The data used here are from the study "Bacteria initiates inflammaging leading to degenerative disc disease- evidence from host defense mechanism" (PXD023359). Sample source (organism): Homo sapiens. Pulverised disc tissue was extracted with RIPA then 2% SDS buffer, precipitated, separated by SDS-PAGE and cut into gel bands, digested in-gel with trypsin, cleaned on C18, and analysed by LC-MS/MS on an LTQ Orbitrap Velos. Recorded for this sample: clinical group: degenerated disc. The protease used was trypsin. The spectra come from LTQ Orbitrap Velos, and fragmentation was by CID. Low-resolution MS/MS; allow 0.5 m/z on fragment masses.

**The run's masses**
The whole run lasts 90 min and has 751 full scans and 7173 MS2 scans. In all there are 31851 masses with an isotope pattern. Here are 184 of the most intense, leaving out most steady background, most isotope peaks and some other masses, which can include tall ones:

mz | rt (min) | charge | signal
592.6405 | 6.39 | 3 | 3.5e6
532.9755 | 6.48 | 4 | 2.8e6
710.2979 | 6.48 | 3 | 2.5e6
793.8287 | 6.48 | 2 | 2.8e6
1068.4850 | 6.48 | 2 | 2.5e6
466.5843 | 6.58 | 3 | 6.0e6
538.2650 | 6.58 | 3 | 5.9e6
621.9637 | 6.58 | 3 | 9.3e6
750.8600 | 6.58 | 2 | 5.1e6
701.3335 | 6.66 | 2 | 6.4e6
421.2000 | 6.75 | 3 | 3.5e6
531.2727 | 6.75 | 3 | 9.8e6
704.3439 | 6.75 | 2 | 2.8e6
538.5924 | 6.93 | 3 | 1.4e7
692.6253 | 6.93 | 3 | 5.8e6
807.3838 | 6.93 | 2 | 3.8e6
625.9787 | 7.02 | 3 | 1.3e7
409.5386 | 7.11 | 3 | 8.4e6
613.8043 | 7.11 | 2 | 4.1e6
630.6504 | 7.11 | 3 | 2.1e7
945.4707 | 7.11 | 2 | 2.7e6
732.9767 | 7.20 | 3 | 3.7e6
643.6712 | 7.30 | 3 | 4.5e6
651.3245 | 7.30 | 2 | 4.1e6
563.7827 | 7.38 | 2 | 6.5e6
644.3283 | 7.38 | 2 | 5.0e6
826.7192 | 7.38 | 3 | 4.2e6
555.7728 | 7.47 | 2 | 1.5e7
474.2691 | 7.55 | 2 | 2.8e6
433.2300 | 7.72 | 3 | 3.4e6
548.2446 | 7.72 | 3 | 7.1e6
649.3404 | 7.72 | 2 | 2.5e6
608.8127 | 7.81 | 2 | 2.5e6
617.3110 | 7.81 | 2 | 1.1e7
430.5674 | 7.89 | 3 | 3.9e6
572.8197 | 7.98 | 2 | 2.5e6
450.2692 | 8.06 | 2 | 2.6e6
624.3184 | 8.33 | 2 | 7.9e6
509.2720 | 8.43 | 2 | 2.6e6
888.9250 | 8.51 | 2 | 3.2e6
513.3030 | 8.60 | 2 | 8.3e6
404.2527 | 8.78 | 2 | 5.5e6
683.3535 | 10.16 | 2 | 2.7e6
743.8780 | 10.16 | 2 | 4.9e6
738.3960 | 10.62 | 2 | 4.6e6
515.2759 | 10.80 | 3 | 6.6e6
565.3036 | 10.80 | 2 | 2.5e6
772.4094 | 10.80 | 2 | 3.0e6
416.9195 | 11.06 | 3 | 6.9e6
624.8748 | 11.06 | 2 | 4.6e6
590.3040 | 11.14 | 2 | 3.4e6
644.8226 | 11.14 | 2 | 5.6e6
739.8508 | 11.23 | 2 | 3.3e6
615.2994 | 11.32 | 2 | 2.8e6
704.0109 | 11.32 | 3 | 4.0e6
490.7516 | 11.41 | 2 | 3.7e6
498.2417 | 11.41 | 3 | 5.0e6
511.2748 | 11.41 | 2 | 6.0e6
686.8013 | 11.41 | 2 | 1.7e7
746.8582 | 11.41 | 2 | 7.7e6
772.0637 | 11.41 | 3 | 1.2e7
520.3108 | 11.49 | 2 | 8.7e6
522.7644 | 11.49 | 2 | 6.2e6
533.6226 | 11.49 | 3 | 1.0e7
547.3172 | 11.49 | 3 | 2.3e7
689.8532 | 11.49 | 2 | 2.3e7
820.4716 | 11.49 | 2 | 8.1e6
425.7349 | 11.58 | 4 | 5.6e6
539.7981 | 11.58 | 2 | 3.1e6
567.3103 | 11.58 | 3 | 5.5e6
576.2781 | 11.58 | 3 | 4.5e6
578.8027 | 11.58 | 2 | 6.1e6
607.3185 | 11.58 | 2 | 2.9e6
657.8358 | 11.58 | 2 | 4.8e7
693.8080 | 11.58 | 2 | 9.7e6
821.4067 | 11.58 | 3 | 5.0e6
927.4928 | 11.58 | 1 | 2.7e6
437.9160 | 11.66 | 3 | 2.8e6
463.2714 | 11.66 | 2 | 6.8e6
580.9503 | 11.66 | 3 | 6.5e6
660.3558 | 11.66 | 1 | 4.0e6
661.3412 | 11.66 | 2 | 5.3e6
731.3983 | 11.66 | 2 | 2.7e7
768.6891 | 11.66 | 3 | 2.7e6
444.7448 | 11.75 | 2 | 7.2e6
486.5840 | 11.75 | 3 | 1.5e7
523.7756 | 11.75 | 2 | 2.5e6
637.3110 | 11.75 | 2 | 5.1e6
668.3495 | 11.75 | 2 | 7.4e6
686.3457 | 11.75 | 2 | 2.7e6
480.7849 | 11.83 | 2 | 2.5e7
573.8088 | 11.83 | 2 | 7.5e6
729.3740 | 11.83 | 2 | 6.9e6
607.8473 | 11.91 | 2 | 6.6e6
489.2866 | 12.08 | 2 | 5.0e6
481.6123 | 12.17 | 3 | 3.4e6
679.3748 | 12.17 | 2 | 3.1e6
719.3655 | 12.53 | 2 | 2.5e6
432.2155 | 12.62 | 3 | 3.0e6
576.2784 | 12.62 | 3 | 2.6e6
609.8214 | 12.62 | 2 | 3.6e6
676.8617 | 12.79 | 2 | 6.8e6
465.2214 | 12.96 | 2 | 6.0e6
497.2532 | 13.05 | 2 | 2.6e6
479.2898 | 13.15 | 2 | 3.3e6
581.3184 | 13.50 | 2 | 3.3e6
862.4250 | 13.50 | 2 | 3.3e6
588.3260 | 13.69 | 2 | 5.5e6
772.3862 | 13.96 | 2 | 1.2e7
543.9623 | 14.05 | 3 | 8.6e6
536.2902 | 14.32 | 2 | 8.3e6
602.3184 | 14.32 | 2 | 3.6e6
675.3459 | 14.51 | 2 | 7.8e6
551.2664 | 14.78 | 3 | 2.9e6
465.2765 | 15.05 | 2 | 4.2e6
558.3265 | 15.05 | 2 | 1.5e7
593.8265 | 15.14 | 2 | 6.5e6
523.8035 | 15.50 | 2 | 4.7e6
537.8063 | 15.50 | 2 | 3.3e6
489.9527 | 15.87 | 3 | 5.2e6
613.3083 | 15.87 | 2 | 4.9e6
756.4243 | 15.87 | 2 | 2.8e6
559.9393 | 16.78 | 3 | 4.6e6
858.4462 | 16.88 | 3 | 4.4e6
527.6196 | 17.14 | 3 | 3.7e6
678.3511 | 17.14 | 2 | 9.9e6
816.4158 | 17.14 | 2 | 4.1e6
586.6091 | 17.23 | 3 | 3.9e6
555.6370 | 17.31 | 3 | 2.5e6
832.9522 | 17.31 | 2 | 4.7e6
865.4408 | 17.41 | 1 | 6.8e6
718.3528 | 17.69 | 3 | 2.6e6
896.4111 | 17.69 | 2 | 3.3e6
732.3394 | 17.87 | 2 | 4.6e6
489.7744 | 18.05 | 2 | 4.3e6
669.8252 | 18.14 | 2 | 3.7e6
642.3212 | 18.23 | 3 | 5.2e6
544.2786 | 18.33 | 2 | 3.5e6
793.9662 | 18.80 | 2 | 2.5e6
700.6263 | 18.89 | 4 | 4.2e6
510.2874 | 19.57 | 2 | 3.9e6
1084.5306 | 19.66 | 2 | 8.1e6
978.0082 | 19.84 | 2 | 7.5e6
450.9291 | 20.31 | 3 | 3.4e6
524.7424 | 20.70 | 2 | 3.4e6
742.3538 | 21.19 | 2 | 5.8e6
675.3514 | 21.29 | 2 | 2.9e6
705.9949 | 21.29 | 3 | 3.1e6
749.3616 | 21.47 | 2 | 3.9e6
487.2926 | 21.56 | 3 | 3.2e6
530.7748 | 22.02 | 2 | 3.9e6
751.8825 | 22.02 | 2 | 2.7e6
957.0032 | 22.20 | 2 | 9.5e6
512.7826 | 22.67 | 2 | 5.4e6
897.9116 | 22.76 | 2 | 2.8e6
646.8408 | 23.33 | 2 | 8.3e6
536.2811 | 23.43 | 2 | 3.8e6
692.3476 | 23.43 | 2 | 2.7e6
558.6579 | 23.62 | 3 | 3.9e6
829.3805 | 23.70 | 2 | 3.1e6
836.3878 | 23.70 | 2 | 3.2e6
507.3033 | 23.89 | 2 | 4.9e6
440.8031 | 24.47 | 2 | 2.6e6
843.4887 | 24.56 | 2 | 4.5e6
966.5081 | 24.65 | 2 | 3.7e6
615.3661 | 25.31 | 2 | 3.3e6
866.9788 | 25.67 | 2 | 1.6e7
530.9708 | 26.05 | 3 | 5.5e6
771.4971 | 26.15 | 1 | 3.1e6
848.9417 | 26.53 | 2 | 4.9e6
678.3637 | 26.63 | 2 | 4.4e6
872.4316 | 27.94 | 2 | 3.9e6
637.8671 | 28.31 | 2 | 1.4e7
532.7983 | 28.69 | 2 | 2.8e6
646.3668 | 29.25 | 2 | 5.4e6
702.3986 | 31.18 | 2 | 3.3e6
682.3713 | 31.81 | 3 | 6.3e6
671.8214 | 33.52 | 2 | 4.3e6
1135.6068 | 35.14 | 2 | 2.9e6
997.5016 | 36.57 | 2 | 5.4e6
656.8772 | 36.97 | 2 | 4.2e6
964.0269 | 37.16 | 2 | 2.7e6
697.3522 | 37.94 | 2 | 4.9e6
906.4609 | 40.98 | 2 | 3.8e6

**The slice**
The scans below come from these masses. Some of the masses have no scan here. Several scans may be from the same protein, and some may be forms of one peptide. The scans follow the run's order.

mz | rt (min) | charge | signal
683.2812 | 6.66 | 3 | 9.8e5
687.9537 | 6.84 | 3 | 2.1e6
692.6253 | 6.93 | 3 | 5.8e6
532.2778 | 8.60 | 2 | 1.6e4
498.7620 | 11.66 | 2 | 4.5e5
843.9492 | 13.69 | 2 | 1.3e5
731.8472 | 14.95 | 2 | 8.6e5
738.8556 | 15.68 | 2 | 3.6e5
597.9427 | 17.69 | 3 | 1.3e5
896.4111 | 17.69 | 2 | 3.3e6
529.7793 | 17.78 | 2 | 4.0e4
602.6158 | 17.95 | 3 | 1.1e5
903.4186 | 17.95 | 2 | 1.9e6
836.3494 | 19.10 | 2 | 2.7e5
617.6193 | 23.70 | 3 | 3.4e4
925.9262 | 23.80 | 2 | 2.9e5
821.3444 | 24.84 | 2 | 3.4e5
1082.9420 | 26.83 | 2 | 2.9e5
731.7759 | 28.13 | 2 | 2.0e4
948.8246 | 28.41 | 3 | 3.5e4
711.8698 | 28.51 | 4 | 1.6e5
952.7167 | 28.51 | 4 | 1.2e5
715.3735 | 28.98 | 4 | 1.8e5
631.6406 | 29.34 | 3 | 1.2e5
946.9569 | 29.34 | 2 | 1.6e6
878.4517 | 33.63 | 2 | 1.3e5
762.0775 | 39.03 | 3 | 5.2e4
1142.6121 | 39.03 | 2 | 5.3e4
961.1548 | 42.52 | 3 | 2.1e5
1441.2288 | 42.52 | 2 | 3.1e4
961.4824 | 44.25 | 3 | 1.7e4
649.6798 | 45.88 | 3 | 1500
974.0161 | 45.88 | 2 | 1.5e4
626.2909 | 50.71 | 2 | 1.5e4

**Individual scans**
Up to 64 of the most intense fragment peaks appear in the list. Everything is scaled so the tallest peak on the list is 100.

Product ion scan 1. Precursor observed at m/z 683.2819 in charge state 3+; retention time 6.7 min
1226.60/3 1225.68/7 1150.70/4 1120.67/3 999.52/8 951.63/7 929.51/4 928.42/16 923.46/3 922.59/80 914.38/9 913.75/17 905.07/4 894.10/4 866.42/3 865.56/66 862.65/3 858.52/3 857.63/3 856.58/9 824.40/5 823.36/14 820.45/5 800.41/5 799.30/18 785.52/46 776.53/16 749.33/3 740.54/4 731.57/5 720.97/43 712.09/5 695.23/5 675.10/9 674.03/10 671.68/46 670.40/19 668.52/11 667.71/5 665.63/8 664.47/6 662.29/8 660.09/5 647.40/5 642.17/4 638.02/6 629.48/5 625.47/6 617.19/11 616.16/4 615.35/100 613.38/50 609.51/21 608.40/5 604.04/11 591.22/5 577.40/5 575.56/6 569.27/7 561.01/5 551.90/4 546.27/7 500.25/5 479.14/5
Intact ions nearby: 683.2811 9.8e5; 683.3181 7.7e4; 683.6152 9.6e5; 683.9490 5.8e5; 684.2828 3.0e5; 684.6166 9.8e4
Marked peaks: 479.14 [b4+], 500.25 [y8++], 569.27 [y4+], 591.22 [b5-NH3+], 608.40 [b5+], 613.38 [y10++], 615.35 [y15+++], 625.47 [b11++], 668.52 [y11-H2O++], 670.40 [y5+], 695.23 [b6+], 720.97 [y12++], 740.54 [b13++], 776.53 [y13-H2O++], 785.52 [y13++], 799.30 [y6+], 800.41 [y6+ iso1], 820.45 [b14++], 823.36 [b7+], 824.40 [b7+ iso1], 856.58 [y14-H2O++], 865.56 [y14++], 922.59 [y15++], 928.42 [y7+], 929.51 [y7+ iso1], 999.52 [y8+], 1225.68 [y10+], 1226.60 [y10+ iso1]
Candidate peptides:
1) GFNC[+57.0215]ESKPEAEETC[+57.0215]FDK - 99%
Source protein: Fibronectin (FN1, P02751)

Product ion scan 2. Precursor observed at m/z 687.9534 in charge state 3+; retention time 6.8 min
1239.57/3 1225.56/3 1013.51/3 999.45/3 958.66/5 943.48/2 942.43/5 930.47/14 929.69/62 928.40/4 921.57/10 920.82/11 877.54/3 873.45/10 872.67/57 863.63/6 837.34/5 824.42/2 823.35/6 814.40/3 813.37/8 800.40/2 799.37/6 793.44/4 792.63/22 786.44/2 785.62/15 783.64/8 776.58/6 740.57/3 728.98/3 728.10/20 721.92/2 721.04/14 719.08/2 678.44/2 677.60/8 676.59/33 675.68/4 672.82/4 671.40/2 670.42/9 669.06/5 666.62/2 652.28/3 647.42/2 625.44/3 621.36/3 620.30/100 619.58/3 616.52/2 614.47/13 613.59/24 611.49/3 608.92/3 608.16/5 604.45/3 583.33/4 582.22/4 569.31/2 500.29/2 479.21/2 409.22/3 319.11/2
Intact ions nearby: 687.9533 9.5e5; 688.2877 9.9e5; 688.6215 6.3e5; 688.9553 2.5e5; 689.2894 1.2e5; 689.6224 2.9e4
Marked peaks: 319.11 [b3+], 409.22 [y3+], 479.21 [b4+], 500.29 [y8++], 569.31 [y4+], 608.16 [b5+], 620.30 [y10++ or y15+++], 652.28 [y5-H2O+], 670.42 [y5+], 671.40 [y5+ iso1], 728.10 [y12++], 792.63 [y13++], 799.37 [y6+], 800.40 [y6+ iso1], 823.35 [b7+], 824.42 [b7+ iso1], 872.67 [y14++], 928.40 [y7+], 929.69 [y15++], 999.45 [y8+], 1239.57 [y10+]
Candidate peptides:
1) GFNC[+57.0215]ESKPE[+14.0157]AEETC[+57.0215]FDK - 35%
2) GFNC[+57.0215]ESKPEAEE[+14.0157]TC[+57.0215]FDK - 35%
3) GFNC[+57.0215]ESKPEAE[+14.0157]ETC[+57.0215]FDK - 10%
4) none of these - 20%
Source protein: Fibronectin (FN1, P02751), if the peptide is right

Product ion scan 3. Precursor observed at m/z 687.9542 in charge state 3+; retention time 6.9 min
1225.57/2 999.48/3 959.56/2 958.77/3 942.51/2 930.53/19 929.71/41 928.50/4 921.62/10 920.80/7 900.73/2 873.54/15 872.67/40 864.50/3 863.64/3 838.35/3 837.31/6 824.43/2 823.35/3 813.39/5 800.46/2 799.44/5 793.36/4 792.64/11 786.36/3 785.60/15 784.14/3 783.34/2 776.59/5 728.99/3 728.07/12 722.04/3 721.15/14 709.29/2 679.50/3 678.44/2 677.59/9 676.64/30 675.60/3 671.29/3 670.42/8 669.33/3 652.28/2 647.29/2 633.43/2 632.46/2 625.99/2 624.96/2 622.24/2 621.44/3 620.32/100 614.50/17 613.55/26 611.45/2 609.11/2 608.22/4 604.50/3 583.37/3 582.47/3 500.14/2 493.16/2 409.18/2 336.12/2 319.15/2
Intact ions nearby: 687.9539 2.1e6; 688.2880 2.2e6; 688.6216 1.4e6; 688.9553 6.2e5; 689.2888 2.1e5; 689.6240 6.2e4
Marked peaks: nothing assigned
Candidate peptides: unassigned

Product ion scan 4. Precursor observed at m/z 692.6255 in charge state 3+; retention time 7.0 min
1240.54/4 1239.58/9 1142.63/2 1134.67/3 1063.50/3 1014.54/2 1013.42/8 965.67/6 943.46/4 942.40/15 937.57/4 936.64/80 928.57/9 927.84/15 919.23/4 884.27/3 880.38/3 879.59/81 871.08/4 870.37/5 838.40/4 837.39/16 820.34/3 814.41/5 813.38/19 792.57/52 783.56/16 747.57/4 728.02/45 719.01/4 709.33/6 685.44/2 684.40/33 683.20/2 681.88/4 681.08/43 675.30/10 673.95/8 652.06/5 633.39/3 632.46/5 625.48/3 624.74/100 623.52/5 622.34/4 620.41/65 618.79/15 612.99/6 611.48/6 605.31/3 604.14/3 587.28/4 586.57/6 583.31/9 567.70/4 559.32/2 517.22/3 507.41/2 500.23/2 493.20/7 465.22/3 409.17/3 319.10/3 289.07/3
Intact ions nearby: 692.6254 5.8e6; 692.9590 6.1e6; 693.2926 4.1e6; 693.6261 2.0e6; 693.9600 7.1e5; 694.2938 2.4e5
Marked peaks: nothing assigned
Candidate peptides: unassigned

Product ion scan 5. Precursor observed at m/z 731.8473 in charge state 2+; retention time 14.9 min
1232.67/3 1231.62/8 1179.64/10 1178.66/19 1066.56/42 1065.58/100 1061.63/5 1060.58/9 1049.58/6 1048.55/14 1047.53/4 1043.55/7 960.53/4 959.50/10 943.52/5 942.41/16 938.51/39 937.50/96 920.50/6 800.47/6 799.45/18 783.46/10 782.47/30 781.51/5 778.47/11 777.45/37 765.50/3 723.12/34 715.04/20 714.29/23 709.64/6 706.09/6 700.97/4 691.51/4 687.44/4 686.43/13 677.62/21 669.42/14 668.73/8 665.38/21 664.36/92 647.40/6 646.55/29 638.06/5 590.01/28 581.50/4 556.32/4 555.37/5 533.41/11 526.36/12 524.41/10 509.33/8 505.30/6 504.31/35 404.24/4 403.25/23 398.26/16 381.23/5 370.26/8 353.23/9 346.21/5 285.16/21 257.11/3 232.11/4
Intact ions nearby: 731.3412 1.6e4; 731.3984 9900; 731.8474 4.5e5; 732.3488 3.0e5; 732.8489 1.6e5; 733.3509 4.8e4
Marked peaks: 232.11 [y2+], 257.11 [a3+], 285.16 [b3+], 346.21 [y3+], 370.26 [a4+], 381.23 [b4-NH3+], 398.26 [b4+], 403.25 [y4+], 404.24 [y4+ iso1], 504.31 [y5+], 505.30 [y5+ iso1], 509.33 [b5-NH3+], 524.41 [y9-H2O++], 526.36 [b5+], 533.41 [y9++], 590.01 [y10++], 646.55 [y11++], 664.36 [y6+], 665.38 [y6+ iso1], 669.42 [b6-NH3+], 686.43 [b6+], 687.44 [b6+ iso1], 723.12 [prec-H2O++], 777.45 [y7+], 778.47 [y7+ iso1], 781.51 [b7-H2O+], 782.47 [b7-NH3+], 783.46 [b7-NH3+ iso1], 799.45 [b7+], 800.47 [b7+ iso1], 920.50 [y8-NH3+], 937.50 [y8+], 938.51 [y8+ iso1], 942.41 [b8-NH3+], 943.52 [b8-NH3+ iso1], 959.50 [b8+], 960.53 [b8+ iso1], 1043.55 [b9-NH3+], 1047.53 [y9-H2O+], 1048.55 [y9-NH3+], 1049.58 [y9-NH3+ iso1], 1060.58 [b9+], 1061.63 [b9+ iso1], 1065.58 [y9+], 1066.56 [y9+ iso1], 1178.66 [y10+], 1179.64 [y10+ iso1], 1231.62 [b11+], 1232.67 [b11+ iso1]
Candidate peptides:
1) GNLLQC[+57.0215]IC[+57.0215]TGNGR - 99%
Source protein: Fibronectin (FN1, P02751)

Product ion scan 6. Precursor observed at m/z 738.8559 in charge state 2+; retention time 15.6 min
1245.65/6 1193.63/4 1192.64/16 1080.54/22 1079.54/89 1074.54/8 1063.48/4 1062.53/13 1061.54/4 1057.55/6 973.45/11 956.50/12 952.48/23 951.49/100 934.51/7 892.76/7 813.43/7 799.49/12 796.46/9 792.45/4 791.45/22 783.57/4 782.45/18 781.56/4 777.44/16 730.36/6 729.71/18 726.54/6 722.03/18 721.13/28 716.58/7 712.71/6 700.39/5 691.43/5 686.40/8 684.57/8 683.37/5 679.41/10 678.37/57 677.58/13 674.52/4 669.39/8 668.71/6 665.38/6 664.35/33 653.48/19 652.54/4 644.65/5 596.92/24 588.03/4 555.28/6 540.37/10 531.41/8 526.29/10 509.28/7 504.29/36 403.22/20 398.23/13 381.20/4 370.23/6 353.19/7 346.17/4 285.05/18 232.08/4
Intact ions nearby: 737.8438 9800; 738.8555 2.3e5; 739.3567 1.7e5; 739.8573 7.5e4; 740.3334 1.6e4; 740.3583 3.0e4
Relative to scan 5, the neutral mass is about 14.02 Da heavier. The peaks in common include scan 5's b4+, b5+, b6+, b7+, y2+, y3+, y4+ and y5+. Moved by the same mass: that scan's b8+ to 973.45, b9+ to 1074.54, b11+ to 1245.65, y6+ to 678.37, y7+ to 791.45.
Marked peaks: 232.08 [y2+], 346.17 [y3+], 370.23 [a4+], 381.20 [b4-NH3+], 398.23 [b4+], 403.22 [y4+], 504.29 [y5+], 509.28 [b5-NH3+], 526.29 [b5+], 531.41 [y9-H2O++], 540.37 [y9++], 596.92 [y10++], 653.48 [y11++], 669.39 [b6-NH3+], 678.37 [y6+], 679.41 [y6+ iso1], 686.40 [b6+], 729.71 [prec-H2O++], 781.56 [b7-H2O+], 782.45 [b7-NH3+], 783.57 [b7-NH3+ iso1], 791.45 [y7+], 792.45 [y7+ iso1], 799.49 [b7+], 934.51 [y8-NH3+], 951.49 [y8+], 952.48 [y8+ iso1], 956.50 [b8-NH3+], 973.45 [b8+], 1057.55 [b9-NH3+], 1061.54 [y9-H2O+], 1062.53 [y9-NH3+], 1063.48 [y9-NH3+ iso1], 1074.54 [b9+], 1079.54 [y9+], 1080.54 [y9+ iso1], 1192.64 [y10+], 1193.63 [y10+ iso1], 1245.65 [b11+]
Candidate peptides:
1) GNLLQC[+57.0215]IC[+71.0371]TGNGR - 90%
Source protein: Fibronectin (FN1, P02751)

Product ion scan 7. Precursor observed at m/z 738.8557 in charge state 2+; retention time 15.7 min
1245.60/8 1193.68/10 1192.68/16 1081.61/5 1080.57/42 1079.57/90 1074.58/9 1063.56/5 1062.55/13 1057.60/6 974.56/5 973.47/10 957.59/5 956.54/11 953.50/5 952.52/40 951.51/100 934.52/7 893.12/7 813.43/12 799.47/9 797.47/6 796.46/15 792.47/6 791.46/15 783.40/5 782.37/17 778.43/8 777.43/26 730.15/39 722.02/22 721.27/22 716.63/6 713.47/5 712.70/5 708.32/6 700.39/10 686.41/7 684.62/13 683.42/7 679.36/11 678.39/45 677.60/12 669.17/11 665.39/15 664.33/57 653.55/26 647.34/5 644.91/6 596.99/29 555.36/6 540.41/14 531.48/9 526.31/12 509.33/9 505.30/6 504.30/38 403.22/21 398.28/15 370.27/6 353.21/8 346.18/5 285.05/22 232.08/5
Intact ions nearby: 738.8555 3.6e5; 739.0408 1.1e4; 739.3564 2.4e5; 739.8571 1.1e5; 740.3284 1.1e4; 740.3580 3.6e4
Same precursor as scan 6 and at about the same time. A modification may sit on another residue here, which would move the fragments between the two sites. Recurring here: that scan's y4+, y5+, y8+, y9+, y9++, y10+, y10++ and y11++.
Marked peaks: 232.08 [y2+], 285.05 [b3+], 346.18 [y3+], 370.27 [a4+], 398.28 [b4+], 403.22 [y4+], 504.30 [y5+], 505.30 [y5+ iso1], 509.33 [b5-NH3+], 526.31 [b5+], 531.48 [y9-H2O++], 540.41 [y9++], 596.99 [y10++], 647.34 [y6-NH3+], 653.55 [y11++], 664.33 [y6+], 665.39 [y6+ iso1], 683.42 [b6-NH3+], 700.39 [b6+], 730.15 [prec-H2O++], 777.43 [y7+], 778.43 [y7+ iso1], 796.46 [b7-NH3+], 797.47 [b7-NH3+ iso1], 813.43 [b7+], 934.52 [y8-NH3+], 951.51 [y8+], 952.52 [y8+ iso1], 956.54 [b8-NH3+], 957.59 [b8-NH3+ iso1], 973.47 [b8+], 974.56 [b8+ iso1], 1057.60 [b9-NH3+], 1062.55 [y9-NH3+], 1063.56 [y9-NH3+ iso1], 1074.58 [b9+], 1079.57 [y9+], 1080.57 [y9+ iso1], 1192.68 [y10+], 1193.68 [y10+ iso1], 1245.60 [b11+]
Candidate peptides:
1) GNLLQC[+71.0371]IC[+57.0215]TGNGR - 90%
Source protein: Fibronectin (FN1, P02751)

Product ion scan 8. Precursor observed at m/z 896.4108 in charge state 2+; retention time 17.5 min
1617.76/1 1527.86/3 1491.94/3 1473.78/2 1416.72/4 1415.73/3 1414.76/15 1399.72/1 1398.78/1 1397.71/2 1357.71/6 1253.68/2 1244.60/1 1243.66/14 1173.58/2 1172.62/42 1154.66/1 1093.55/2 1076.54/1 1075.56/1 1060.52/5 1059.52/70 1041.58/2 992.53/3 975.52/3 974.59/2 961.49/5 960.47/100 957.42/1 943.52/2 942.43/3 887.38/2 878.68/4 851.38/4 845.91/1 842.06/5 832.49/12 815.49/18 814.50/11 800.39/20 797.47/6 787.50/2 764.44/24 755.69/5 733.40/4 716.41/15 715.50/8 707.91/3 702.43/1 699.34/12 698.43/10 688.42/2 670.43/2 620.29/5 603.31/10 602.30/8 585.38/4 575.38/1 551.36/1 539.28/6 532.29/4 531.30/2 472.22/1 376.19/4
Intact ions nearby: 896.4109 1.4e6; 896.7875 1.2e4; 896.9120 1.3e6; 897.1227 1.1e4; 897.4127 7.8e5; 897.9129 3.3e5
Marked peaks: 376.19 [y4+], 531.30 [b5-H2O+], 532.29 [b5-NH3+], 539.28 [y5+], 602.30 [b6-H2O+], 603.31 [b6-NH3+], 620.29 [b6+], 699.34 [y6+], 707.91 [y13++], 715.50 [b7-H2O+], 716.41 [b7-NH3+], 733.40 [b7+], 764.44 [y14++], 800.39 [y7+], 814.50 [b8-H2O+], 815.49 [b8-NH3+], 832.49 [b8+], 942.43 [y8-H2O+], 960.47 [y8+], 961.49 [y8+ iso1], 974.59 [b9-H2O+], 975.52 [b9-NH3+], 992.53 [b9+], 1041.58 [y9-H2O+], 1059.52 [y9+], 1060.52 [y9+ iso1], 1075.56 [b10-H2O+], 1093.55 [b10+], 1172.62 [y10+], 1173.58 [y10+ iso1], 1243.66 [y11+], 1244.60 [y11+ iso1], 1253.68 [b11+], 1357.71 [y12+], 1414.76 [y13+], 1415.73 [y13+ iso1], 1416.72 [b12+], 1473.78 [b13+], 1527.86 [y14+], 1617.76 [b15+]
Candidate peptides:
1) TYLGNALVC[+57.0215]TC[+57.0215]YGGSR - 99%
Source protein: Fibronectin (FN1, P02751)

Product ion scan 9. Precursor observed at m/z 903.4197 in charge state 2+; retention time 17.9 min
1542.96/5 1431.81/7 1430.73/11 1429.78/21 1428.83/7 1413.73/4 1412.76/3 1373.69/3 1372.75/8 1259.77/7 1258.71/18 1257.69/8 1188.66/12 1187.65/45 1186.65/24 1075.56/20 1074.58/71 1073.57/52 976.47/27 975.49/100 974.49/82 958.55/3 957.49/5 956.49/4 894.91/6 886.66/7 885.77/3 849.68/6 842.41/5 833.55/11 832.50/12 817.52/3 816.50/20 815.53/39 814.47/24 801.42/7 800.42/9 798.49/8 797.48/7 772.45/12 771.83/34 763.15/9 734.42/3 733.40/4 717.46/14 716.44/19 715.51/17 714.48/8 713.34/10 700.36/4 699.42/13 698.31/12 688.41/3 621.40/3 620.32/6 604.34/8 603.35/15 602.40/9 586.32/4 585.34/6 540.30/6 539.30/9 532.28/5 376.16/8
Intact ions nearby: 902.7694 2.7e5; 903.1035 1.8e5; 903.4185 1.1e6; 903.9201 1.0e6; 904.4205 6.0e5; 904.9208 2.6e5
Relative to scan 8, the neutral mass is about 14.02 Da heavier. The peaks in common include that scan's b6+, b7+, b8+, y4+, y5+, y6+ and y7+. Moved by the same mass: that scan's y8+ to 974.49, y9+ to 1073.57, y10+ to 1186.65, y11+ to 1257.69, y13+ to 1428.83.
Marked peaks: 376.16 [y4+], 532.28 [b5-NH3+], 539.30 [y5+], 602.40 [b6-H2O+], 603.35 [b6-NH3+], 604.34 [b6-NH3+ iso1], 620.32 [b6+], 621.40 [b6+ iso1], 699.42 [y6+], 700.36 [y6+ iso1], 715.51 [b7-H2O+], 716.44 [b7-NH3+], 733.40 [b7+], 771.83 [y14++], 800.42 [y7+], 814.47 [b8-H2O+], 815.53 [b8-NH3+], 816.50 [b8-NH3+ iso1], 832.50 [b8+], 956.49 [y8-H2O+], 957.49 [y8-NH3+], 958.55 [y8-NH3+ iso1], 974.49 [y8+], 1073.57 [y9+], 1186.65 [y10+], 1257.69 [y11+], 1412.76 [b12-H2O+], 1413.73 [b12-NH3+], 1428.83 [y13+]
Candidate peptides:
1) TYLGNALVC[+71.0371]TC[+57.0215]YGGSR - 90%
Source protein: Fibronectin (FN1, P02751)

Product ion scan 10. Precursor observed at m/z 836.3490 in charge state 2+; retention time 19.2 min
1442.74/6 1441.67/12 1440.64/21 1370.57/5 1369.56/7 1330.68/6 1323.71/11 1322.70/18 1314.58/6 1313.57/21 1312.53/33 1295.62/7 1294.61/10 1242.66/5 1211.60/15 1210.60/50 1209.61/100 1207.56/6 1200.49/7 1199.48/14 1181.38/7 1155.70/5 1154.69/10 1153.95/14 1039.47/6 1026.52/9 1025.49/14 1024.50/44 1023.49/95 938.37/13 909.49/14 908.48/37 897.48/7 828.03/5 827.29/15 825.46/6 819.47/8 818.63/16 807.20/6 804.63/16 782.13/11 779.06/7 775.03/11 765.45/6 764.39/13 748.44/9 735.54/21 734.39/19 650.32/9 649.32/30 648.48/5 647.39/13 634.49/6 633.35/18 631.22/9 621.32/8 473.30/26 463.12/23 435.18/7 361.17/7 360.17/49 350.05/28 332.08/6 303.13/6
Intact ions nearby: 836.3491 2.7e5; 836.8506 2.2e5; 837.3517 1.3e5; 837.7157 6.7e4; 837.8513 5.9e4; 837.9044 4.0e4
Marked peaks: 303.13 [y3+], 332.08 [b3-H2O+], 350.05 [b3+], 360.17 [y4+], 361.17 [y4+ iso1], 435.18 [a4+], 463.12 [b4+], 473.30 [y5+], 621.32 [a5+], 631.22 [b5-H2O+], 633.35 [y6+], 634.49 [y6+ iso1], 649.32 [b5+], 650.32 [b5+ iso1], 734.39 [y7+], 735.54 [y12++], 764.39 [b6+], 765.45 [b6+ iso1], 779.06 [y13++], 827.29 [prec-H2O++], 908.48 [y8+], 909.49 [y8+ iso1], 938.37 [b7+], 1023.49 [y9+], 1024.50 [y9+ iso1], 1039.47 [b8+], 1181.38 [b9-H2O+], 1199.48 [b9+], 1200.49 [b9+ iso1], 1209.61 [y10+], 1210.60 [y10+ iso1], 1294.61 [b10-H2O+], 1295.62 [b10-H2O+ iso1], 1312.53 [b10+], 1313.57 [b10+ iso1], 1322.70 [y11+], 1323.71 [y11+ iso1], 1369.56 [b11+], 1370.57 [b11+ iso1], 1440.64 [b12+], 1441.67 [b12+ iso1]
Candidate peptides:
1) DSM[+15.9949]IWDC[+71.0371]TC[+57.0215]IGAGR - 90%
Source protein: Fibronectin (FN1, P02751)

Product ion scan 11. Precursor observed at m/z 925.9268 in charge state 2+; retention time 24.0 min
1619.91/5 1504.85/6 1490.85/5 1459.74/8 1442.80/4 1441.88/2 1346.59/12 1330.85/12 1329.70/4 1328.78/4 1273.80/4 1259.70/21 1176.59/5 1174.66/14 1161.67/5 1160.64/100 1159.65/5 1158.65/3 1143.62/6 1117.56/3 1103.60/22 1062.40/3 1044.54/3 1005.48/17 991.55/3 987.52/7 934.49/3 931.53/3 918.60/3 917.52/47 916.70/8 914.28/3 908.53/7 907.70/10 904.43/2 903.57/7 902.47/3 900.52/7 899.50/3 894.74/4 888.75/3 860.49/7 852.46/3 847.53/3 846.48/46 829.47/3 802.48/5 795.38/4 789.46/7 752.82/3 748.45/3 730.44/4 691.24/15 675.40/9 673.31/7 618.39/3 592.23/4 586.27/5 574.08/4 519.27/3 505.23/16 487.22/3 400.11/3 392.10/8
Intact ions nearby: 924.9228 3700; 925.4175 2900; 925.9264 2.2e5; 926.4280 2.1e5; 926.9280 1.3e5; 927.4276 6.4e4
Marked peaks: 392.10 [y3+], 487.22 [y4-H2O+], 505.23 [y4+], 592.23 [b5+], 618.39 [y5+], 673.31 [b6-H2O+], 675.40 [y6+], 691.24 [b6+], 730.44 [b7-H2O+], 748.45 [b7+], 789.46 [y7+], 802.48 [y15++], 829.47 [y8-NH3+], 846.48 [y8+], 847.53 [y8+ iso1], 899.50 [y9-H2O+], 900.52 [y9-NH3+], 917.52 [y9+], 918.60 [y9+ iso1], 934.49 [b8+], 987.52 [b9-H2O+], 1005.48 [b9+], 1044.54 [b10-H2O+], 1062.40 [b10+], 1103.60 [y10+], 1143.62 [y11-NH3+], 1158.65 [b11-H2O+], 1159.65 [b11-NH3+], 1160.64 [y11+], 1161.67 [y11+ iso1], 1176.59 [b11+], 1259.70 [y12+], 1328.78 [b13-H2O+], 1329.70 [b13-NH3+], 1330.85 [y13+], 1346.59 [b13+], 1442.80 [b14-NH3+], 1459.74 [b14+], 1504.85 [y14+], 1619.91 [b15+]
Candidate peptides:
1) SC[+57.0215]VC[+71.0371]AVGWAGNGILC[+57.0215]GR - 90%
Source protein: Cartilage oligomeric matrix protein (COMP, P49747)

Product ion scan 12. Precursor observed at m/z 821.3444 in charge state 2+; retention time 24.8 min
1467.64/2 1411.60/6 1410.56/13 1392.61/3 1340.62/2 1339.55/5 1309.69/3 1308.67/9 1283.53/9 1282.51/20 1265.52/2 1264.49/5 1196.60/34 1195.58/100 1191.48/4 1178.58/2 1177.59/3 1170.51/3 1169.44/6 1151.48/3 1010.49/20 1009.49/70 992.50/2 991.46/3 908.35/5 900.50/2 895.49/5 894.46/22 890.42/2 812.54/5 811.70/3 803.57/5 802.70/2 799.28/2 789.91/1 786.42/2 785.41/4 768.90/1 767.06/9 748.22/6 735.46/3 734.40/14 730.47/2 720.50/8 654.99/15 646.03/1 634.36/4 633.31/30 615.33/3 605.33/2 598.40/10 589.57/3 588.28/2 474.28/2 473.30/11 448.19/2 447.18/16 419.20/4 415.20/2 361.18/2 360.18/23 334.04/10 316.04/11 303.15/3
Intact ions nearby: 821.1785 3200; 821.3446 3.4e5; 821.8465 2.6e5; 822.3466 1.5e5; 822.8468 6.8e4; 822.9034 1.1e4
Relative to scan 10, the neutral mass is about 30.01 Da lighter. Recurring here: scan 10's y3+, y4+, y5+ and y7+. Moved by the same mass: scan 10's b7+ to 908.35, b9+ to 1169.44, b10+ to 1282.51, b11+ to 1339.55, b12+ to 1410.56.
Marked peaks: 303.15 [y3+], 316.04 [b3-H2O+], 334.04 [b3+], 360.18 [y4+], 361.18 [y4+ iso1], 419.20 [a4+], 447.18 [b4+], 448.19 [b4+ iso1], 473.30 [y5+], 474.28 [y5+ iso1], 598.40 [y10++], 605.33 [a5+], 633.31 [y6+ or b5+], 654.99 [y11++], 734.40 [y7+], 735.46 [y7+ iso1], 748.22 [b6+], 812.54 [prec-H2O++], 894.46 [y8+], 895.49 [y8+ iso1], 908.35 [b7+], 1009.49 [y9+], 1010.49 [y9+ iso1], 1151.48 [b9-H2O+], 1169.44 [b9+], 1170.51 [b9+ iso1], 1177.59 [y10-H2O+], 1195.58 [y10+], 1196.60 [y10+ iso1], 1264.49 [b10-H2O+], 1282.51 [b10+], 1283.53 [b10+ iso1], 1308.67 [y11+], 1309.69 [y11+ iso1], 1339.55 [b11+], 1340.62 [b11+ iso1], 1392.61 [b12-H2O+], 1410.56 [b12+], 1411.60 [b12+ iso1], 1467.64 [b13+]
Candidate peptides:
1) DSMIWDC[+57.0215]TC[+57.0215]IGAGR - 99%
Source protein: Fibronectin (FN1, P02751)

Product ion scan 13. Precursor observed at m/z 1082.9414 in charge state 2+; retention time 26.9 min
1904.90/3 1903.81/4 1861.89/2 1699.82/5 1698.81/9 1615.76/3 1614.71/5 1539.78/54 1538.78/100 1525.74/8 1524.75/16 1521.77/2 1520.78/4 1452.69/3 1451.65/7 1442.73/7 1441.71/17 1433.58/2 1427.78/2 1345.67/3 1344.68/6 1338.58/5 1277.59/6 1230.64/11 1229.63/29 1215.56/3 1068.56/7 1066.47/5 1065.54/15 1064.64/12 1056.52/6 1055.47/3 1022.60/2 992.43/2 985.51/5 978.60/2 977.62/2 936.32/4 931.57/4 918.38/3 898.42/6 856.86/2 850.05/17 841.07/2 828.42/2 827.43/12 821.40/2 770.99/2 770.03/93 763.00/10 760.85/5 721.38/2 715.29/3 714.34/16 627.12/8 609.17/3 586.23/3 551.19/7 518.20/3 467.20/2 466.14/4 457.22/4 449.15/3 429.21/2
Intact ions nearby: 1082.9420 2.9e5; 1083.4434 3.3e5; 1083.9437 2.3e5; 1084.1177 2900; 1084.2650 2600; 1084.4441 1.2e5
Marked peaks: nothing assigned
Candidate peptides: unassigned

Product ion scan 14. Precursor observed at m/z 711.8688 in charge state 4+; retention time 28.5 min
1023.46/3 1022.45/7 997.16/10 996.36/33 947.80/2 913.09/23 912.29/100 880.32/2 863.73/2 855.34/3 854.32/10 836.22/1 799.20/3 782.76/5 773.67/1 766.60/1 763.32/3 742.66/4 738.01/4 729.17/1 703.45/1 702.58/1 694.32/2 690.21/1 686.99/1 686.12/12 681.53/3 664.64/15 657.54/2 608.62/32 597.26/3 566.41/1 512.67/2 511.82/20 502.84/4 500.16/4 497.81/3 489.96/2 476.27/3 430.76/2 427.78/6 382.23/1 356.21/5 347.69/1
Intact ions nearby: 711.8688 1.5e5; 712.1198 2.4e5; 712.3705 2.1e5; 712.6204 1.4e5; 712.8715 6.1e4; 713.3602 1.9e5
Marked peaks: 427.78 [b7++], 476.27 [b8++], 500.16 [b4+], 511.82 [b9++], 597.26 [b5+], 608.62 [y17+++], 657.54 [y12++], 664.64 [y19+++], 681.53 [b12++], 686.12 [y13++], 738.01 [b13++], 742.66 [y14++], 799.20 [y15++], 854.32 [b7+], 855.34 [b7+ iso1], 912.29 [y17++], 996.36 [y19++], 1022.45 [b9+], 1023.46 [b9+ iso1]
Candidate peptides:
1) THTC[+57.0215]PPC[+57.0215]PAPELLGGPSVFLFPPKPK - 99%
Source protein: Immunoglobulin gamma-1 heavy chain (P0DOX5) (or a close relative)

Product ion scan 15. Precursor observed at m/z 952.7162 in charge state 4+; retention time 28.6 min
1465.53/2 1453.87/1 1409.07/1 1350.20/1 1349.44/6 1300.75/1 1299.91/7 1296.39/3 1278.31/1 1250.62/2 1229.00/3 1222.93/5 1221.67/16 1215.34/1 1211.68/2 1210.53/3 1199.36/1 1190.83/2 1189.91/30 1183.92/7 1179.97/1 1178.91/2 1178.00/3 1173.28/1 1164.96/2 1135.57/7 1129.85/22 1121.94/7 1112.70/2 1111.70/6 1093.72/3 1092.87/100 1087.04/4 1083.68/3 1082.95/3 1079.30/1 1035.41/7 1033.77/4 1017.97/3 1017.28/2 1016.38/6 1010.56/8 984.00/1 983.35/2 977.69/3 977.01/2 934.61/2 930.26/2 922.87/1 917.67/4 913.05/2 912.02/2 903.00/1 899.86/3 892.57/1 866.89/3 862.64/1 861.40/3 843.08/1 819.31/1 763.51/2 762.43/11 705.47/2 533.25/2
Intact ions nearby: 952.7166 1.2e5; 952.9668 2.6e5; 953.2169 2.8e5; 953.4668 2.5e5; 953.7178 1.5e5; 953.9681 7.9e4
Marked peaks: nothing assigned
Candidate peptides: no reliable match

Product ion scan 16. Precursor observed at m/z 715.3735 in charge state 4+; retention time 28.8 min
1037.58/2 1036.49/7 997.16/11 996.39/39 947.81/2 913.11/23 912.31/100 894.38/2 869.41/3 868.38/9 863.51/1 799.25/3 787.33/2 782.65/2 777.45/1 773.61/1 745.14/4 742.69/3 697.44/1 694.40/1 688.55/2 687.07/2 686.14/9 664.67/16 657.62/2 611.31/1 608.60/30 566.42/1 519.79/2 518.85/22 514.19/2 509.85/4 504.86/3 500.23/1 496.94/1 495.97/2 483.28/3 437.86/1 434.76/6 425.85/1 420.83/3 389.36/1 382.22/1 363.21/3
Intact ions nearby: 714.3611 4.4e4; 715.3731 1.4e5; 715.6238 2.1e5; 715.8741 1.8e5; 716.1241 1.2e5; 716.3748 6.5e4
Marked peaks: 434.76 [b7++], 483.28 [b8++], 514.19 [b4+], 518.85 [b9++], 608.60 [y17+++], 657.62 [y12++], 664.67 [y19+++], 686.14 [y13++], 688.55 [b12++], 742.69 [y14++], 745.14 [b13++], 782.65 [y22+++], 799.25 [y15++], 868.38 [b7+], 869.41 [b7+ iso1], 912.31 [y17++], 996.39 [y19++], 1036.49 [b9+], 1037.58 [b9+ iso1]
Candidate peptides:
1) THTC[+71.0371]PPC[+57.0215]PAPELLGGPSVFLFPPKPK - 35%
2) none of these - 65%
Source protein: Immunoglobulin gamma-1 heavy chain (P0DOX5) (or a close relative), if the peptide is right

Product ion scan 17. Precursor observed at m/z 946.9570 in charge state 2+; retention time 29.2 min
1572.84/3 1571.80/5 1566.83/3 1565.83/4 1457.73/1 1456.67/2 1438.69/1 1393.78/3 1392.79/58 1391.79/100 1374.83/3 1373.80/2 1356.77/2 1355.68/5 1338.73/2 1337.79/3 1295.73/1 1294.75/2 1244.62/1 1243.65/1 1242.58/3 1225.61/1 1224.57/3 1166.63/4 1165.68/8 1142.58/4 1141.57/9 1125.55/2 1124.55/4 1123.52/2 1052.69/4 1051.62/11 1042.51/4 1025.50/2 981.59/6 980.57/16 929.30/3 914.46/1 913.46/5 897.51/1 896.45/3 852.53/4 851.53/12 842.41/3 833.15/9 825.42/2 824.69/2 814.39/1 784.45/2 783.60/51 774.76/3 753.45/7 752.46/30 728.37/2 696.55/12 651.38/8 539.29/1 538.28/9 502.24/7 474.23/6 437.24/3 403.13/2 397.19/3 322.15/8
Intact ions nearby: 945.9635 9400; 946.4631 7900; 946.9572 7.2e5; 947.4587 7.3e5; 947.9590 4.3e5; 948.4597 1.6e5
Marked peaks: 322.15 [y2+], 437.24 [y3+], 474.23 [a4+], 502.24 [b4+], 538.28 [y4+], 539.29 [y4+ iso1], 651.38 [y5+], 696.55 [y12++], 728.37 [b6+], 752.46 [y6+], 753.45 [y6+ iso1], 783.60 [y13++], 825.42 [b7-NH3+], 833.15 [y14++], 842.41 [b7+], 851.53 [y7+], 852.53 [y7+ iso1], 896.45 [b8-NH3+], 897.51 [b8-NH3+ iso1], 913.46 [b8+], 914.46 [b8+ iso1], 980.57 [y8+], 981.59 [y8+ iso1], 1025.50 [b9-NH3+], 1042.51 [b9+], 1051.62 [y9+], 1052.69 [y9+ iso1], 1123.52 [b10-H2O+], 1124.55 [b10-NH3+], 1125.55 [b10-NH3+ iso1], 1141.57 [b10+], 1142.58 [b10+ iso1], 1165.68 [y10+], 1166.63 [y10+ iso1], 1224.57 [b11-H2O+], 1242.58 [b11+], 1243.65 [b11+ iso1], 1294.75 [y11+], 1295.73 [y11+ iso1], 1337.79 [b12-H2O+], 1355.68 [b12+], 1356.77 [b12+ iso1], 1373.80 [y12-H2O+], 1374.83 [y12-NH3+], 1391.79 [y12+], 1392.79 [y12+ iso1], 1565.83 [y13+], 1566.83 [y13+ iso1], 1571.80 [b14+], 1572.84 [b14+ iso1]
Candidate peptides:
1) IDVC[+71.0371]PENAEVTLTDFR - 90%
Source protein: Cartilage oligomeric matrix protein (COMP, P49747) (or a close relative)

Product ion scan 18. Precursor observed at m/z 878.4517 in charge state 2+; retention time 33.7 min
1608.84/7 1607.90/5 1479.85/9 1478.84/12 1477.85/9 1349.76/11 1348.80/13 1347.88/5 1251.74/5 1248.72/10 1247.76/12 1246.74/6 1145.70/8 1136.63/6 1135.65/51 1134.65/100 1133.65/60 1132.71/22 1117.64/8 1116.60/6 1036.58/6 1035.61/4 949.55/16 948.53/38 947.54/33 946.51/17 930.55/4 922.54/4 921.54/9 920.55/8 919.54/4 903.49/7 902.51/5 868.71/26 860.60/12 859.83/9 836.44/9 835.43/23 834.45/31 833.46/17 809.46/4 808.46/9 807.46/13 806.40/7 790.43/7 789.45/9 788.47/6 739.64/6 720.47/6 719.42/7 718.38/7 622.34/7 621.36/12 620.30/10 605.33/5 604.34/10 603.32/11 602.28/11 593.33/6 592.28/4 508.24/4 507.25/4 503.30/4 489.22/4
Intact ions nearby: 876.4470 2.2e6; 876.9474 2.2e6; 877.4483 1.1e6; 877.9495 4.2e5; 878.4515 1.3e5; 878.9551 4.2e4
Marked peaks: 833.46 [y7+], 902.51 [y8-H2O+], 903.49 [y8-NH3+], 920.55 [y8+], 1035.61 [y9+], 1036.58 [b9+], 1116.60 [y10-H2O+], 1117.64 [y10-NH3+], 1132.71 [b10-H2O+], 1133.65 [b10-NH3+], 1134.65 [y10+], 1135.65 [y10+ iso1], 1247.76 [y11+], 1248.72 [y11+ iso1]
Candidate peptides:
1) VFDFLVDSINKAMEK - 99%
Source protein: Unconventional myosin-Ie (MYO1E, Q12965)

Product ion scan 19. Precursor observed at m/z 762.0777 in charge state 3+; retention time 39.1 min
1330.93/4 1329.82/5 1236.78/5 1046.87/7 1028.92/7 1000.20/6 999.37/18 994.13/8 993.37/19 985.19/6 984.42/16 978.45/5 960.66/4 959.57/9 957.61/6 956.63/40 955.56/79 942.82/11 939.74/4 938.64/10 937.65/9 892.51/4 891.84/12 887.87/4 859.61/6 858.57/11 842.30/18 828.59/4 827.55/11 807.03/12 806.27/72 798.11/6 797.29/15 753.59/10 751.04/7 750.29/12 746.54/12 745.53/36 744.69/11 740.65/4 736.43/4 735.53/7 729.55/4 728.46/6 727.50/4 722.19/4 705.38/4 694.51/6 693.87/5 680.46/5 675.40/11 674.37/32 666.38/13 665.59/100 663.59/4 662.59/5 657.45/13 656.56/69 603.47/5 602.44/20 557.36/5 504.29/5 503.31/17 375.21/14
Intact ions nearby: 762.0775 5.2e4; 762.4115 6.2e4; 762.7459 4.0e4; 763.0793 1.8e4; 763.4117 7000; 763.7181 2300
Marked peaks: 375.21 [y3+], 503.31 [y4+], 504.29 [y4+ iso1], 602.44 [y5+], 603.47 [y5+ iso1], 656.56 [y12-H2O++], 665.59 [y12++], 674.37 [b6+], 675.40 [b6+ iso1], 727.50 [y6-H2O+], 728.46 [y6-NH3+], 745.53 [y6+], 746.54 [y6+ iso1], 806.27 [y15++], 842.30 [b16++ or b8+], 858.57 [y7+], 859.61 [y7+ iso1], 891.84 [b17++], 955.56 [b9+ or b18++], 959.57 [y8+], 960.66 [y8+ iso1], 993.37 [y18++], 999.37 [b19++], 1329.82 [y12+], 1330.93 [y12+ iso1]
Candidate peptides:
1) VSLPNYPAIPSDATLE[+14.0157]VQSLR - 90%
Source protein: Aggrecan core protein (ACAN, P16112)

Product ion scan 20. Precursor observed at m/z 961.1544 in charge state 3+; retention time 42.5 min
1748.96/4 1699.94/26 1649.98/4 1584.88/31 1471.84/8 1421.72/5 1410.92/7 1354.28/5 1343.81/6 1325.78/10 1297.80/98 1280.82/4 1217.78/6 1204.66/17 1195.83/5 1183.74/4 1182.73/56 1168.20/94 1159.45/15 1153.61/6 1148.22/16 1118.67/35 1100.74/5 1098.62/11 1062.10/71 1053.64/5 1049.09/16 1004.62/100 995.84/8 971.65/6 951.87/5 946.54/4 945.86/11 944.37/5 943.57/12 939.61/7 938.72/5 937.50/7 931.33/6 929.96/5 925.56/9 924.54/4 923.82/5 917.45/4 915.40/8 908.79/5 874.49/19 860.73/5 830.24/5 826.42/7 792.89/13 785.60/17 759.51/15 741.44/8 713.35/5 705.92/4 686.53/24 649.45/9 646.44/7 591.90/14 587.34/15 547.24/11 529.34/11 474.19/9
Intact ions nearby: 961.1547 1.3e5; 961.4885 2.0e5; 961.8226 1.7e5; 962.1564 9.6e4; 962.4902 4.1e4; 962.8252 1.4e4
Marked peaks: 474.19 [y4+], 529.34 [b5-H2O+], 547.24 [b5+], 587.34 [y5+], 591.90 [y10++], 646.44 [b6+], 649.45 [y11++], 686.53 [y6+], 705.92 [y12++], 741.44 [b7-H2O+], 759.51 [b7+], 785.60 [y7+], 792.89 [b15++], 874.49 [b8+], 943.57 [a9+], 1004.62 [y18++], 1049.09 [b19++], 1062.10 [y19++], 1098.62 [b20++], 1100.74 [b10+], 1118.67 [y20++], 1148.22 [b21++], 1159.45 [y21-H2O++], 1168.20 [y21++], 1182.73 [y10+], 1183.74 [y10+ iso1], 1195.83 [b22-H2O++], 1204.66 [b22++], 1217.78 [y22++], 1280.82 [y11-NH3+], 1297.80 [y11+], 1325.78 [b24++ or b13-H2O+], 1343.81 [b13+], 1354.28 [b25++], 1410.92 [y12+], 1471.84 [b14+], 1584.88 [b15+], 1699.94 [b16+]
Candidate peptides:
1) AFQTVVLDPEGDAQIDPNWVVLNQGR - 99%
Source protein: Cartilage oligomeric matrix protein (COMP, P49747)

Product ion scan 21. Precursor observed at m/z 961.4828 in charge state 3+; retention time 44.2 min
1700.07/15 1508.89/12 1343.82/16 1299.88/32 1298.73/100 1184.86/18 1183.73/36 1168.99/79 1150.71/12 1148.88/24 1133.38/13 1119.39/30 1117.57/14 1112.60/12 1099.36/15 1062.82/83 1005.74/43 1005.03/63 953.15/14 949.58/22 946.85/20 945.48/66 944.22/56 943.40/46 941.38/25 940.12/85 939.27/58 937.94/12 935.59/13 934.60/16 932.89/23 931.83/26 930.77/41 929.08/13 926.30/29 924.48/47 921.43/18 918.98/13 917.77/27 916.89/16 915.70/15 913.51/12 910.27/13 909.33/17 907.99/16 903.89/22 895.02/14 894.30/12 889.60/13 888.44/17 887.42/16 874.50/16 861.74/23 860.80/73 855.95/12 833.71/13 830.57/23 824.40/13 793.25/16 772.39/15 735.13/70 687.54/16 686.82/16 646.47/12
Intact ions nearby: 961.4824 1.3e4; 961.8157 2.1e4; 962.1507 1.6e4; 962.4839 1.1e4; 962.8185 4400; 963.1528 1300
Compared with scan 20, this peptide measures about 0.99 Da heavier. Recurring here: scan 20's b6+, b8+, b13+, b15++ and y18++.
Marked peaks: 646.47 [b6+], 793.25 [b15++], 874.50 [b8+], 1005.03 [y18++], 1062.82 [y19++], 1099.36 [b20++], 1119.39 [y20++], 1148.88 [b21++], 1168.99 [y21++], 1183.73 [y10+], 1184.86 [y10+ iso1], 1298.73 [y11+], 1299.88 [y11+ iso1], 1343.82 [b13+]
Candidate peptides:
1) AFQTVVLDPEGDAQIDPN[+0.9840]WVVLNQGR - 55%
2) AFQTVVLDPEGDAQIDPNWVVLN[+0.9840]QGR - 25%
3) AFQTVVLDPEGDAQIDPNWVVLNQ[+0.9840]GR - 5%
4) none of these - 15%
Source protein: Cartilage oligomeric matrix protein (COMP, P49747)

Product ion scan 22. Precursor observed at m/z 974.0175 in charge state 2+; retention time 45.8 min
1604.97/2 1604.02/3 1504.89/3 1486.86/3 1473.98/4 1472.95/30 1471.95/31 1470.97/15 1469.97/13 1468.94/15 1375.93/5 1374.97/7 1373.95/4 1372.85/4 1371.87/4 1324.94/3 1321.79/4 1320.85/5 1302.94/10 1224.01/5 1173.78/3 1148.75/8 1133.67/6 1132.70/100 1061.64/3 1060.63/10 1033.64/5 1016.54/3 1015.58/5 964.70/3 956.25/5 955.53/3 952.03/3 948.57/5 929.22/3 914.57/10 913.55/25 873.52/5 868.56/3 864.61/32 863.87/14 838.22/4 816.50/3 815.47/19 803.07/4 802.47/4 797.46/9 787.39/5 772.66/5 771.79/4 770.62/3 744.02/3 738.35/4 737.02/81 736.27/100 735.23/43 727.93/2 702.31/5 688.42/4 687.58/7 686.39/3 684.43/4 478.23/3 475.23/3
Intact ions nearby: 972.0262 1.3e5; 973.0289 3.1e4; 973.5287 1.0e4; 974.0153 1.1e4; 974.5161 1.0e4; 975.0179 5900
Marked peaks: 684.43 [b6-H2O+], 702.31 [b6+], 738.35 [y6+], 787.39 [a7+], 797.46 [b7-H2O+], 802.47 [y14++], 815.47 [b7+], 816.50 [b7+ iso1], 948.57 [y8+], 1132.70 [y10+], 1133.67 [y10+ iso1], 1302.94 [y12+], 1486.86 [y13-H2O+], 1504.89 [y13+], 1604.02 [y14+], 1604.97 [y14+ iso1]
Candidate peptides:
1) ITEVW[+15.9949]GIPSPIDTVFTR - 90%
Source protein: Proteoglycan 4 (PRG4, Q92954)

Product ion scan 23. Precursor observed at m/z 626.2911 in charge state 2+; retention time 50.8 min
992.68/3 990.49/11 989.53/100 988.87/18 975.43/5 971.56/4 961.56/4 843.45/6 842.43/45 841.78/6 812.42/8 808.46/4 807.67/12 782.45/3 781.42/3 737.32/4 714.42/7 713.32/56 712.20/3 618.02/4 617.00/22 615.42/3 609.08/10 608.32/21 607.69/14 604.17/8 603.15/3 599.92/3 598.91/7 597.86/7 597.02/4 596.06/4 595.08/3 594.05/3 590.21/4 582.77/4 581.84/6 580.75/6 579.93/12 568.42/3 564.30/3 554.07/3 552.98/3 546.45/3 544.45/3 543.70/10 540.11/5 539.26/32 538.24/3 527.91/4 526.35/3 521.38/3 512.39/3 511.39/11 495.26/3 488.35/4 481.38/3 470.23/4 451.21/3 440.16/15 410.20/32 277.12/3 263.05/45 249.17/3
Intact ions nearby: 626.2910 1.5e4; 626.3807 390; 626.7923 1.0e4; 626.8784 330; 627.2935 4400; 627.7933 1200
Marked peaks: 249.17 [a2+], 263.05 [y2+], 277.12 [b2+], 410.20 [y3+], 440.16 [b3+], 511.39 [a4+], 539.26 [y4+], 540.11 [y4+ iso1], 713.32 [y5+], 714.42 [y5+ iso1], 812.42 [y6+], 842.43 [b6+], 843.45 [b6+ iso1], 975.43 [y7+], 989.53 [b7+], 990.49 [b7+ iso1]
Candidate peptides:
1) LYYVC[+71.0371]EFPF - 70%
2) none of these - 30%
Source protein: C-type lectin domain family 11 member A (CLEC11A, Q9Y240), if the peptide is right

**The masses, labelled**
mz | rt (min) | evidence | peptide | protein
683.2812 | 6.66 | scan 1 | GFNC[+57.0215]ESKPEAEETC[+57.0215]FDK | FN1
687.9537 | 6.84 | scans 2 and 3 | GFNC[+57.0215]ESKPE[+14.0157]AEETC[+57.0215]FDK (only a guess) | FN1, if the peptide is right
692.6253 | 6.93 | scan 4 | unknown | -
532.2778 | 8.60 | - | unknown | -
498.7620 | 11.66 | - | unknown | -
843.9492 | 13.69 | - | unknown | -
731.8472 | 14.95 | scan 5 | GNLLQC[+57.0215]IC[+57.0215]TGNGR | FN1
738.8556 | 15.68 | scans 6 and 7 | GNLLQC[+71.0371]IC[+57.0215]TGNGR | FN1
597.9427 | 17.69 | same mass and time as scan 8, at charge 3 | TYLGNALVC[+57.0215]TC[+57.0215]YGGSR | FN1
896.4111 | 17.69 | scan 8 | TYLGNALVC[+57.0215]TC[+57.0215]YGGSR | FN1
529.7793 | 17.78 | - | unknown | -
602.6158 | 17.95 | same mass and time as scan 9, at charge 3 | TYLGNALVC[+71.0371]TC[+57.0215]YGGSR | FN1
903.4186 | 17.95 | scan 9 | TYLGNALVC[+71.0371]TC[+57.0215]YGGSR | FN1
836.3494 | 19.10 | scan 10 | DSM[+15.9949]IWDC[+71.0371]TC[+57.0215]IGAGR | FN1
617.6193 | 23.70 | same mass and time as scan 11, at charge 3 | SC[+57.0215]VC[+71.0371]AVGWAGNGILC[+57.0215]GR | COMP
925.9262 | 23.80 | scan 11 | SC[+57.0215]VC[+71.0371]AVGWAGNGILC[+57.0215]GR | COMP
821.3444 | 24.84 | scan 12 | DSMIWDC[+57.0215]TC[+57.0215]IGAGR | FN1
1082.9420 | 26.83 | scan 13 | unknown | -
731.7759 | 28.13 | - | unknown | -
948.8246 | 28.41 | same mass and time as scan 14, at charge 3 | THTC[+57.0215]PPC[+57.0215]PAPELLGGPSVFLFPPKPK | Immunoglobulin gamma-1 heavy chain (P0DOX5) (or a close relative)
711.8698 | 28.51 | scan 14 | THTC[+57.0215]PPC[+57.0215]PAPELLGGPSVFLFPPKPK | Immunoglobulin gamma-1 heavy chain (P0DOX5) (or a close relative)
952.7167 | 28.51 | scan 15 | unknown | -
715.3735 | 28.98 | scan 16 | THTC[+71.0371]PPC[+57.0215]PAPELLGGPSVFLFPPKPK (only a guess) | Immunoglobulin gamma-1 heavy chain (P0DOX5) (or a close relative), if the peptide is right
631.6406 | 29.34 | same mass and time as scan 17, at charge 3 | IDVC[+71.0371]PENAEVTLTDFR | COMP (or a close relative)
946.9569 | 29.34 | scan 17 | IDVC[+71.0371]PENAEVTLTDFR | COMP (or a close relative)
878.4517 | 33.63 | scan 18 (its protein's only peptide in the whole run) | VFDFLVDSINKAMEK | MYO1E (rests on one peptide)
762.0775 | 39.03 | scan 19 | VSLPNYPAIPSDATLE[+14.0157]VQSLR | ACAN
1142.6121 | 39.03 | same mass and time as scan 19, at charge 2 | VSLPNYPAIPSDATLE[+14.0157]VQSLR | ACAN
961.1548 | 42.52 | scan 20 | AFQTVVLDPEGDAQIDPNWVVLNQGR | COMP
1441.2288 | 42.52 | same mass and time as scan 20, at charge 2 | AFQTVVLDPEGDAQIDPNWVVLNQGR | COMP
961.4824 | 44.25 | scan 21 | AFQTVVLDPEGDAQIDPN[+0.9840]WVVLNQGR (site uncertain) | COMP
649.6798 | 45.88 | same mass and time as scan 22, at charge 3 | ITEVW[+15.9949]GIPSPIDTVFTR | PRG4
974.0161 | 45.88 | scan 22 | ITEVW[+15.9949]GIPSPIDTVFTR | PRG4
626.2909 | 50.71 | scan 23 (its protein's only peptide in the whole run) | LYYVC[+71.0371]EFPF (uncertain) | CLEC11A, if the peptide is right (rests on one peptide)

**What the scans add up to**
- Scans 1, 5, 6, 7, 8, 9, 10 and 12: 4 peptides of Fibronectin (FN1, P02751). These scans cover residues 68-100, 117-130 and 253-265 of its 2477 residues. Scan 2 may belong here too.
- Scans 11, 17, 20 and 21: 3 peptides of Cartilage oligomeric matrix protein (COMP, P49747). These scans cover residues 252-268 and 517-558 of its 757 residues. 1 of the peptides could also come from a close relative.